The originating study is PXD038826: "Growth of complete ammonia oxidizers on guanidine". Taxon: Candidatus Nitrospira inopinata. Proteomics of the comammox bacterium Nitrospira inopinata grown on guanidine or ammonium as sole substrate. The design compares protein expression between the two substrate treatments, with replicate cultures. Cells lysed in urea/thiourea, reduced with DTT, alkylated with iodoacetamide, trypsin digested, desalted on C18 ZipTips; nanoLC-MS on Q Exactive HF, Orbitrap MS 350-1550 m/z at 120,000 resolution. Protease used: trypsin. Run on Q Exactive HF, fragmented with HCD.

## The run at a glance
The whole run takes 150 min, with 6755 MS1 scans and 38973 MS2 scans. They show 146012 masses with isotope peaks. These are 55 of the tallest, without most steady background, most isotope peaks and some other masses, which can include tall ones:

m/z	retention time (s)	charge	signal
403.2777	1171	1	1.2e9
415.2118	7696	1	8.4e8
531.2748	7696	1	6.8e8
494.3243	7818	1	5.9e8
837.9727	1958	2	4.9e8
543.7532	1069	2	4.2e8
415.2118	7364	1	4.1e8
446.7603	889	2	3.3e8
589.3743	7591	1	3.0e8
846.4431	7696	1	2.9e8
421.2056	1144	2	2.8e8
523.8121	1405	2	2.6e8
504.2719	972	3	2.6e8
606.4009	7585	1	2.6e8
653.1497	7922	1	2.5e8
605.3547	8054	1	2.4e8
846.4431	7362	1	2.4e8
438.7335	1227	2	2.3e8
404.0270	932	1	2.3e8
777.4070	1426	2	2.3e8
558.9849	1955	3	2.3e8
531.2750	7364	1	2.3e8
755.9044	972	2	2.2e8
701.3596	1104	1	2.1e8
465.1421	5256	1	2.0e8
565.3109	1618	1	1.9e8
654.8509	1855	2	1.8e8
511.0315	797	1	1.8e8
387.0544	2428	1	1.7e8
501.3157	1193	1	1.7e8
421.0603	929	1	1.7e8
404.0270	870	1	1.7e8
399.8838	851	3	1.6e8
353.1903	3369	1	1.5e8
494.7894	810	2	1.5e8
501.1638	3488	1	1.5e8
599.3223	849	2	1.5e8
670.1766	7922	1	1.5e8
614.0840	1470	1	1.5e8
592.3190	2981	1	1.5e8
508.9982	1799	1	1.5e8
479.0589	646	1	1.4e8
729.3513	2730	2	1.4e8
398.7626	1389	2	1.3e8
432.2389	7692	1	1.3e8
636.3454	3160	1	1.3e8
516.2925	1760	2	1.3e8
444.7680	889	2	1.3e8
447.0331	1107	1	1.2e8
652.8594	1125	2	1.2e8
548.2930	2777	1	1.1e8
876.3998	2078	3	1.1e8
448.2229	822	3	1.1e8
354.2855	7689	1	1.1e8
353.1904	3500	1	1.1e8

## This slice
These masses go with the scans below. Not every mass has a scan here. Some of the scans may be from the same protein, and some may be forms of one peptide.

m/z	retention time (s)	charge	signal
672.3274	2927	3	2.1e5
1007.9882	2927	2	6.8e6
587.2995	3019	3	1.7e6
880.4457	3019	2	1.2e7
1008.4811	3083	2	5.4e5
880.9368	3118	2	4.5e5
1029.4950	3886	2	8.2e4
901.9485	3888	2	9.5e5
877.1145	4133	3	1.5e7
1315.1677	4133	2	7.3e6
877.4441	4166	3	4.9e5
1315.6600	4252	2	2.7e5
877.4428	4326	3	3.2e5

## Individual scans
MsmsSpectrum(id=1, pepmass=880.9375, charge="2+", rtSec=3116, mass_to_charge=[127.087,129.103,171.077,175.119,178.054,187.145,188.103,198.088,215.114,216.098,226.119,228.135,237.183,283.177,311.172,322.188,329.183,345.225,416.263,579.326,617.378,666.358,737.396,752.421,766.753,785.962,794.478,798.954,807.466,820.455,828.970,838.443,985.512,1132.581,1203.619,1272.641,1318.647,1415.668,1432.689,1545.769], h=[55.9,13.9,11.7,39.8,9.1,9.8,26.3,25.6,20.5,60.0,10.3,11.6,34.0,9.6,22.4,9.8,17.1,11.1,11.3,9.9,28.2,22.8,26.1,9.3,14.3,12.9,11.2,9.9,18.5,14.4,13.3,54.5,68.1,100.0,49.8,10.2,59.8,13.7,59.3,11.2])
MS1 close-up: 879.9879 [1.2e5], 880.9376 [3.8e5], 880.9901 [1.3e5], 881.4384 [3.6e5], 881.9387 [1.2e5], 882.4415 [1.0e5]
Leading candidate: NTLNN[Deamidated]AFFTASYAGLR 98%
Source protein: Short chain amide porin (NITINOP_2921, A0A0S4KUZ2, Candidatus Nitrospira)
Fragment assignments: 175.119 is y1; 188.103 is a2; 198.088 is b2-H2O; 216.098 is b2; 228.135 is internal-LN; 311.172 is b3-H2O; 329.183 is b3; 345.225 is y3; 416.263 is y4; 579.326 is y5; 666.358 is y6; 737.396 is y7; 838.443 is y8; 985.512 is y9; 1132.581 is y10; 1203.619 is y11; 1318.647 is y12; 1415.668 is y13-NH3; 1432.689 is y13; 1545.769 is y14

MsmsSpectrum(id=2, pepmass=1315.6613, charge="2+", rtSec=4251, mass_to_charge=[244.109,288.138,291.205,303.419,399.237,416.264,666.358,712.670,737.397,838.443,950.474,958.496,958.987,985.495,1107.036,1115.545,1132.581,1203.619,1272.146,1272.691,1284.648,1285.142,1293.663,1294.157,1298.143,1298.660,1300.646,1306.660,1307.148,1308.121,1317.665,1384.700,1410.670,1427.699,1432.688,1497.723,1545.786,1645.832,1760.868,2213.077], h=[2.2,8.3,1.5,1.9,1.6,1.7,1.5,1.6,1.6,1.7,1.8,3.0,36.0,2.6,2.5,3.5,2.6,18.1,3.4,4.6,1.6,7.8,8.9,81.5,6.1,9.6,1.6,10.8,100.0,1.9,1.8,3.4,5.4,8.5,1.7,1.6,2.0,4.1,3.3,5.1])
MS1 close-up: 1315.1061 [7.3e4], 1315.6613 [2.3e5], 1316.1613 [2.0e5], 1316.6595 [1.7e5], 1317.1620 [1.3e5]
Leading candidate: [Formyl]-M[Oxidation]LLPTDRNTLNNAFFTASYAGLR 25%; M[Oxidation]LLPT[Formyl]DRNTLNNAFFTASYAGLR 5%
Source protein: Short chain amide porin (NITINOP_2921, A0A0S4KUZ2, Candidatus Nitrospira), if the peptide is right
Fragment assignments (first sequence): 399.237 is y4-NH3; 416.264 is y4; 666.358 is y6; 737.397 is y7; 838.443 is y8; 958.496 is y17(2+); 1115.545 is y10-NH3; 1132.581 is y10; 1203.619 is y11; 1300.646 is y12-NH3; 1306.660 is precursor-H2O(2+); 1307.148 is precursor-NH3(2+); 1317.665 is y12; 1410.670 is b12-NH3; 1427.699 is b12

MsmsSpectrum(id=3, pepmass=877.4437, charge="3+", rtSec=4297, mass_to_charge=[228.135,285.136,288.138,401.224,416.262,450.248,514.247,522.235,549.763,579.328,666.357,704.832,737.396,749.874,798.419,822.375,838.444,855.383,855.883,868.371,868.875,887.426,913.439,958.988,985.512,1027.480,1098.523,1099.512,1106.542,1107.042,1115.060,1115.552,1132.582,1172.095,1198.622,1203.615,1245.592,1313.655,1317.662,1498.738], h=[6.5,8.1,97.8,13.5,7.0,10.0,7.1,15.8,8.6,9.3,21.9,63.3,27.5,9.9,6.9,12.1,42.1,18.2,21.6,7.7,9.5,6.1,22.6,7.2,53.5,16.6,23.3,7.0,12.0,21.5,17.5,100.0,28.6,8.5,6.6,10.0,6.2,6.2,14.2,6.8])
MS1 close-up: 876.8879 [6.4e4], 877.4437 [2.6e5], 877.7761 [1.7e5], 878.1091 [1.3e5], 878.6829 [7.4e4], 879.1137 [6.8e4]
Leading candidate: [Formyl]-M[Oxidation]LLPTDRNTLNNAFFTASYAGLR 40%
Source protein: Short chain amide porin (NITINOP_2921, A0A0S4KUZ2, Candidatus Nitrospira), if the peptide is right
Fragment assignments: 228.135 is internal-LN; 416.262 is y4; 579.328 is y5; 666.357 is y6; 737.396 is y7; 749.874 is b13(2+); 838.444 is y8; 985.512 is y9; 1099.512 is b19-NH3(2+); 1106.542 is y20-NH3(2+); 1107.042 is y20-NH3(2+)+i; 1115.060 is y20(2+); 1115.552 is y10-NH3; 1132.582 is y10; 1203.615 is y11; 1313.655 is b11; 1317.662 is y12; 1498.738 is b13

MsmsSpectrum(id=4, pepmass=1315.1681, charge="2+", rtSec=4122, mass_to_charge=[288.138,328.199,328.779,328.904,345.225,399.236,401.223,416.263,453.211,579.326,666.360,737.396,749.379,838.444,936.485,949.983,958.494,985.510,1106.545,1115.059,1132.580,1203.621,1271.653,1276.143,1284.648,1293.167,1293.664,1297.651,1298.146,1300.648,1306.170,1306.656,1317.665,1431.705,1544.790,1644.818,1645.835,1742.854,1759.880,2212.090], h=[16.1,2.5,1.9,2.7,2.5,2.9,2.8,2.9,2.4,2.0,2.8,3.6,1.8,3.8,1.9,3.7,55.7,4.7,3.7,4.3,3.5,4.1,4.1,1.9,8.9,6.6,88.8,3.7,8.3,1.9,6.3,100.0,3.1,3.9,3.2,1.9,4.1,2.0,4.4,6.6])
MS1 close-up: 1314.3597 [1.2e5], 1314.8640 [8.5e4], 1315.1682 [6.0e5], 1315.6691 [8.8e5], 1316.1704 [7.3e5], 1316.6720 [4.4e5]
Against scan 1, this peptide measures about 868.46 Da heavier. Shared peaks include scan 1's y4, y5, y6, y7, y8, y9, y10 and y11.
Leading candidate: [Carbamyl]-MLLPTDRNTLNNAFFTASYAGLR 85%
Source protein: Short chain amide porin (NITINOP_2921, A0A0S4KUZ2, Candidatus Nitrospira)
Fragment assignments: 288.138 is b2; 328.199 is y3-NH3; 345.225 is y3; 399.236 is y4-NH3; 401.223 is b3; 416.263 is y4; 579.326 is y5; 666.360 is y6; 737.396 is y7; 749.379 is b13(2+); 838.444 is y8; 949.983 is y17-NH3(2+); 958.494 is y17(2+); 985.510 is y9; 1106.545 is y20-NH3(2+); 1115.059 is y20(2+); 1132.580 is y10; 1203.621 is y11; 1306.170 is precursor-H2O(2+); 1306.656 is precursor-NH3(2+); 1317.665 is y12; 1431.705 is y13; 1544.790 is y14; 1644.818 is b14; 1645.835 is y15; 1742.854 is y16-NH3; 1759.880 is y16; 2212.090 is y20-NH3

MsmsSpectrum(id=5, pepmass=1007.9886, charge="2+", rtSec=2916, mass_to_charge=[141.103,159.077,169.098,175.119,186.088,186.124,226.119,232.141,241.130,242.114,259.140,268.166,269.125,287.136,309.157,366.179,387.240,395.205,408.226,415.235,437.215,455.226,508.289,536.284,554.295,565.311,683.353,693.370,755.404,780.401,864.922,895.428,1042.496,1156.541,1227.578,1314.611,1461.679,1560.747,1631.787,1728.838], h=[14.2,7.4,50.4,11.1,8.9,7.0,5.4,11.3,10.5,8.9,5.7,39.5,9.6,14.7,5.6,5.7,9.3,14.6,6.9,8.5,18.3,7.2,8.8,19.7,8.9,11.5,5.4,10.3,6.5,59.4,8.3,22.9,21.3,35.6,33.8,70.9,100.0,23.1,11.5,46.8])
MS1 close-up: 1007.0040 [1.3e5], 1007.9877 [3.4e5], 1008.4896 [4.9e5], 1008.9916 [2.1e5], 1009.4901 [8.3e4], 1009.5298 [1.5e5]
Leading candidate: GAGTPAVFSANFDSGAGLYGR 99%
Source protein: Short chain amide porin (NITINOP_2921, A0A0S4KUZ2, Candidatus Nitrospira)
Fragment assignments: 141.103 is internal-PA-CO; 159.077 is internal-GT; 169.098 is internal-PA; 175.119 is y1; 186.088 is b3; 232.141 is y2; 259.140 is a4; 268.166 is internal-PAV; 269.125 is b4-H2O; 287.136 is b4; 366.179 is b5-H2O; 395.205 is y3; 415.235 is internal-PAVF; 437.215 is b6-H2O; 455.226 is b6; 508.289 is y4; 536.284 is b7-H2O; 554.295 is b7; 565.311 is y5; 683.353 is b8-H2O; 693.370 is y7; 780.401 is y8; 864.922 is y17(2+); 895.428 is y9; 1042.496 is y10; 1156.541 is y11; 1227.578 is y12; 1314.611 is y13; 1461.679 is y14; 1560.747 is y15; 1631.787 is y16; 1728.838 is y17

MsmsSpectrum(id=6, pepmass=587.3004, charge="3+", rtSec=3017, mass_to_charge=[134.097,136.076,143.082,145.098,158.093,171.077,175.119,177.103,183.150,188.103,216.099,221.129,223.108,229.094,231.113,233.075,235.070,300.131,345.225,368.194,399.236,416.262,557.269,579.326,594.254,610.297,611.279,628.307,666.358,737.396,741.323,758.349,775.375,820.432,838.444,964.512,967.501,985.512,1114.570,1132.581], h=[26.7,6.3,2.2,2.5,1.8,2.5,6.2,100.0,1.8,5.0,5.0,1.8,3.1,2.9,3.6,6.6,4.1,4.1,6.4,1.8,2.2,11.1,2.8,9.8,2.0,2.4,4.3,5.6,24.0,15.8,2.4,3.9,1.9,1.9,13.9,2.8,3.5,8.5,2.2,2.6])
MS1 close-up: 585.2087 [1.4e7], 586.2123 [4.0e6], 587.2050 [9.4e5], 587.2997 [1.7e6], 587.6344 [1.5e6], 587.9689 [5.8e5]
Relative to scan 1, this peptide measures about 0.98 Da lighter. Shared peaks include that scan's y3, y4, y5, y6, y7, y8, y9 and y10.
Leading candidate: NTLNNAFFTASYAGLR 99%
Source protein: Short chain amide porin (NITINOP_2921, A0A0S4KUZ2, Candidatus Nitrospira)
Fragment assignments: 136.076 is imm. Y; 158.093 is y1-NH3; 175.119 is y1; 188.103 is a2; 216.099 is b2; 229.094 is internal-NN; 300.131 is internal-NNA; 345.225 is y3; 399.236 is y4-NH3; 416.262 is y4; 557.269 is b5; 579.326 is y5; 610.297 is b6-H2O; 611.279 is b6-NH3; 628.307 is b6; 666.358 is y6; 737.396 is y7; 758.349 is b7-NH3; 775.375 is b7; 820.432 is y8-H2O; 838.444 is y8; 967.501 is y9-H2O; 985.512 is y9; 1114.570 is y10-H2O; 1132.581 is y10

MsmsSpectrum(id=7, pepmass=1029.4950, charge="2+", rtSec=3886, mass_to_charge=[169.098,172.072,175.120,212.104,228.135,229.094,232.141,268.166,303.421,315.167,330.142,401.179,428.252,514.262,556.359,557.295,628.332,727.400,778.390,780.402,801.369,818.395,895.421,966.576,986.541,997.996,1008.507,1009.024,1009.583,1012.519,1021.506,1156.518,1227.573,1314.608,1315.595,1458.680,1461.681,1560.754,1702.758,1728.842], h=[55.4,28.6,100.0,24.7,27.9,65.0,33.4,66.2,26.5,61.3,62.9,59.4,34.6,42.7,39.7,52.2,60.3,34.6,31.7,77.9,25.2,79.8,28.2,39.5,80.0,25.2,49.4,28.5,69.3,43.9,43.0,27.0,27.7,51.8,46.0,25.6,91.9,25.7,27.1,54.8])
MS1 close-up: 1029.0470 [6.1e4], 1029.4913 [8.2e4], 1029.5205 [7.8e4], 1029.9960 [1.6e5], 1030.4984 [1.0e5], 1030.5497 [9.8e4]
Compared with scan 5, the neutral mass is about 43.01 Da heavier. Shared peaks include that scan's y2, y8, y9, y12, y13, y14, y15 and y17. Shifted by that mass: that scan's b3 to 229.094, b4 to 330.142.
Leading candidate: [Carbamyl]-GAGTPAVFSANFDSGAGLYGR 85%
Source protein: Short chain amide porin (NITINOP_2921, A0A0S4KUZ2, Candidatus Nitrospira)
Fragment assignments: 172.072 is b2; 175.120 is y1; 229.094 is b3; 232.141 is y2; 268.166 is internal-PAV; 330.142 is b4; 780.402 is y8; 895.421 is y9; 1227.573 is y12; 1314.608 is y13; 1461.681 is y14; 1560.754 is y15; 1728.842 is y17

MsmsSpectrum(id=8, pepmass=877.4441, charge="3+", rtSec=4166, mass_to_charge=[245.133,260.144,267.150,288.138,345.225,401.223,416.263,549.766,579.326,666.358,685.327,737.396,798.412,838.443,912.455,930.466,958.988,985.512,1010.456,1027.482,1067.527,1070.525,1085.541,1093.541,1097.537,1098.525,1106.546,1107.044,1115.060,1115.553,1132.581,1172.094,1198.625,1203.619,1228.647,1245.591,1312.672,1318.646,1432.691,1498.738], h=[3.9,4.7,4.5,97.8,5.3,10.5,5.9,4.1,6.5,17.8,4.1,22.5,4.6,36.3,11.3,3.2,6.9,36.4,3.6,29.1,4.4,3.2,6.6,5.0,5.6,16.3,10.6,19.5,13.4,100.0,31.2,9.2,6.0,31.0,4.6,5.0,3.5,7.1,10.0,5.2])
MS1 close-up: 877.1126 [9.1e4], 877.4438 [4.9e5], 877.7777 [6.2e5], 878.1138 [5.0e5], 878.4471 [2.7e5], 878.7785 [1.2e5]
Leading candidate: [Formyl]-M[Oxidation]LLPTDRNTLNNAFFTASYAGLR 35%
Source protein: Short chain amide porin (NITINOP_2921, A0A0S4KUZ2, Candidatus Nitrospira), if the peptide is right
Fragment assignments: 345.225 is y3; 416.263 is y4; 579.326 is y5; 666.358 is y6; 685.327 is internal-PTDRNT; 737.396 is y7; 838.443 is y8; 985.512 is y9; 1106.546 is y20-NH3(2+); 1107.044 is y20-NH3(2+)+i; 1115.060 is y20(2+); 1115.553 is y10-NH3; 1132.581 is y10; 1203.619 is y11; 1498.738 is b13

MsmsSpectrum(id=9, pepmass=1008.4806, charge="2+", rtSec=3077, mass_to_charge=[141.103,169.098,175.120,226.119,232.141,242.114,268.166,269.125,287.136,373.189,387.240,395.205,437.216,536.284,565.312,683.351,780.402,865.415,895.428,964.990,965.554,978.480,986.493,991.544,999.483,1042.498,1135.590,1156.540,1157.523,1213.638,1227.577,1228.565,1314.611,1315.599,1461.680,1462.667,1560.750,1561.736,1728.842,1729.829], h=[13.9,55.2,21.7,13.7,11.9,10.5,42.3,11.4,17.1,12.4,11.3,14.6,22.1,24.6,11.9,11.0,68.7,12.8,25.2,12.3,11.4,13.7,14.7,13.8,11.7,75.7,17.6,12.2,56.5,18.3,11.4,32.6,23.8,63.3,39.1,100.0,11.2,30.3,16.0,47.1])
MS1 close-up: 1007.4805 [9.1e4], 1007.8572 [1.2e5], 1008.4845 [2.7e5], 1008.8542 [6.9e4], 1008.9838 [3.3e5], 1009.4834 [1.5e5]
Compared with scan 5, this peptide measures about 0.98 Da heavier. The peaks in common include scan 5's b4, y1, y2, y3, y5, y8, y9 and y10. Shifted by that mass: scan 5's y11 to 1157.523, y12 to 1228.565, y13 to 1315.599, y14 to 1462.667, y15 to 1561.736.
Leading candidate: GAGTPAVFSAN[Deamidated]FDSGAGLYGR 98%
Source protein: Short chain amide porin (NITINOP_2921, A0A0S4KUZ2, Candidatus Nitrospira)
Fragment assignments: 141.103 is internal-PA-CO; 169.098 is internal-PA; 175.120 is y1; 232.141 is y2; 268.166 is internal-PAV; 269.125 is b4-H2O; 287.136 is b4; 395.205 is y3; 437.216 is b6-H2O; 536.284 is b7-H2O; 565.312 is y5; 683.351 is b8-H2O; 780.402 is y8; 865.415 is y17(2+); 895.428 is y9; 999.483 is precursor-H2O(2+); 1042.498 is y10; 1157.523 is y11; 1228.565 is y12; 1315.599 is y13; 1462.667 is y14; 1561.736 is y15; 1729.829 is y17

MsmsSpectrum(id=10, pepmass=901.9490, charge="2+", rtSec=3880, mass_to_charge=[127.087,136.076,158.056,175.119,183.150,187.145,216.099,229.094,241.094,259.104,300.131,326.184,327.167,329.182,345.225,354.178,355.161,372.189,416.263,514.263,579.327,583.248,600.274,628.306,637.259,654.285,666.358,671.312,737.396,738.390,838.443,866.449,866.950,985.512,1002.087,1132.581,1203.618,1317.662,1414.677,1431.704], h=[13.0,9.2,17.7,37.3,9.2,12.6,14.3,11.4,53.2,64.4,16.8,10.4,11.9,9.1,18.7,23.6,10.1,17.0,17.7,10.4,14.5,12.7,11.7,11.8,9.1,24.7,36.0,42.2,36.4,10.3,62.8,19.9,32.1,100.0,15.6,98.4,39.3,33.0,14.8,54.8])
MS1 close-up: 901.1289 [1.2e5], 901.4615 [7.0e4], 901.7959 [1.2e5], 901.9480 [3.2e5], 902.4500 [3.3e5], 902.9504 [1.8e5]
Compared with scan 6, the neutral mass is about 43.00 Da heavier. Shared peaks include scan 6's y3, y4, y5, y6, y7, y8, y9 and y10. Moved by the same mass: that scan's b2 to 259.104, b5 to 600.274, b6 to 671.312.
Leading candidate: [Carbamyl]-NTLNNAFFTASYAGLR 80%
Source protein: Short chain amide porin (NITINOP_2921, A0A0S4KUZ2, Candidatus Nitrospira), if the peptide is right
Fragment assignments: 136.076 is imm. Y; 158.056 is b1; 175.119 is y1; 229.094 is internal-NN; 241.094 is b2-H2O; 259.104 is b2; 300.131 is internal-NNA; 329.182 is internal-TLN; 345.225 is y3; 354.178 is b3-H2O; 355.161 is b3-NH3; 372.189 is b3; 416.263 is y4; 579.327 is y5; 583.248 is b5-NH3; 600.274 is b5; 654.285 is b6-NH3; 666.358 is y6; 671.312 is b6; 737.396 is y7; 838.443 is y8; 985.512 is y9; 1132.581 is y10; 1203.618 is y11; 1317.662 is y12; 1414.677 is y13-NH3; 1431.704 is y13

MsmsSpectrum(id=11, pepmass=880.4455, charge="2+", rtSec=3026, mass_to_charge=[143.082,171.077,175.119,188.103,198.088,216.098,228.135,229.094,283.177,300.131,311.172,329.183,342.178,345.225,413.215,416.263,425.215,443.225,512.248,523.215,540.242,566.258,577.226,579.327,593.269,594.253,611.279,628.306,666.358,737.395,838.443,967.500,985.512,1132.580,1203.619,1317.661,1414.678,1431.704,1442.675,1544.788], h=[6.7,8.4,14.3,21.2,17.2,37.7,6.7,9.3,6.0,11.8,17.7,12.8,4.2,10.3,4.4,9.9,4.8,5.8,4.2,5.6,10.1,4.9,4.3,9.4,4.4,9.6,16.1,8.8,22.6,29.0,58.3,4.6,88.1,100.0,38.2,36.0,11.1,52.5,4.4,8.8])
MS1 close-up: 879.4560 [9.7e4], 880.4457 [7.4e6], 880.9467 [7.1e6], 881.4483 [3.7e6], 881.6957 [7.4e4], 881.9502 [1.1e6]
Same neutral mass as scan 6, at another charge and at about the same time. The peaks in common include scan 6's y3, y4, y5, y6, y7, y8, y9 and y10.
Leading candidate: NTLNNAFFTASYAGLR 99%
Source protein: Short chain amide porin (NITINOP_2921, A0A0S4KUZ2, Candidatus Nitrospira)
Fragment assignments: 175.119 is y1; 188.103 is a2; 198.088 is b2-H2O; 216.098 is b2; 228.135 is internal-LN; 229.094 is internal-NN; 300.131 is internal-NNA; 311.172 is b3-H2O; 329.183 is b3; 342.178 is internal-LNN; 345.225 is y3; 413.215 is internal-LNNA; 416.263 is y4; 425.215 is b4-H2O; 443.225 is b4; 540.242 is b5-NH3; 579.327 is y5; 611.279 is b6-NH3; 628.306 is b6; 666.358 is y6; 737.395 is y7; 838.443 is y8; 967.500 is y9-H2O; 985.512 is y9; 1132.580 is y10; 1203.619 is y11; 1317.661 is y12; 1414.678 is y13-NH3; 1431.704 is y13; 1544.788 is y14

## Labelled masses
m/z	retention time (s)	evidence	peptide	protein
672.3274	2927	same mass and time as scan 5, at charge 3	GAGTPAVFSANFDSGAGLYGR	Short chain amide porin (A0A0S4KUZ2)
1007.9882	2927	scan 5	GAGTPAVFSANFDSGAGLYGR	Short chain amide porin (A0A0S4KUZ2)
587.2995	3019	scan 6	NTLNNAFFTASYAGLR	Short chain amide porin (A0A0S4KUZ2)
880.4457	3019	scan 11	NTLNNAFFTASYAGLR	Short chain amide porin (A0A0S4KUZ2)
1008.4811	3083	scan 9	GAGTPAVFSAN[Deamidated]FDSGAGLYGR	Short chain amide porin (A0A0S4KUZ2)
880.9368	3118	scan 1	NTLNN[Deamidated]AFFTASYAGLR	Short chain amide porin (A0A0S4KUZ2)
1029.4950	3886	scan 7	[Carbamyl]-GAGTPAVFSANFDSGAGLYGR	Short chain amide porin (A0A0S4KUZ2)
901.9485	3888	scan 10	[Carbamyl]-NTLNNAFFTASYAGLR (uncertain)	Short chain amide porin (A0A0S4KUZ2), if the peptide is right
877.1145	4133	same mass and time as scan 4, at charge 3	[Carbamyl]-MLLPTDRNTLNNAFFTASYAGLR	Short chain amide porin (A0A0S4KUZ2)
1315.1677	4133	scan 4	[Carbamyl]-MLLPTDRNTLNNAFFTASYAGLR	Short chain amide porin (A0A0S4KUZ2)
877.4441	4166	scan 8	[Formyl]-M[Oxidation]LLPTDRNTLNNAFFTASYAGLR (only a guess)	Short chain amide porin (A0A0S4KUZ2), if the peptide is right
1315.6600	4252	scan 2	[Formyl]-M[Oxidation]LLPTDRNTLNNAFFTASYAGLR (only a guess)	Short chain amide porin (A0A0S4KUZ2), if the peptide is right
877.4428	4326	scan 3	[Formyl]-M[Oxidation]LLPTDRNTLNNAFFTASYAGLR (only a guess)	Short chain amide porin (A0A0S4KUZ2), if the peptide is right

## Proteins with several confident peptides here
- Scans 1, 4, 5, 6, 7, 9 and 11: 3 peptides of Short chain amide porin (NITINOP_2921, A0A0S4KUZ2, Candidatus Nitrospira). These scans cover residues 153-196 of its 435 residues. Scans 2, 3, 8 and 10 may belong here too.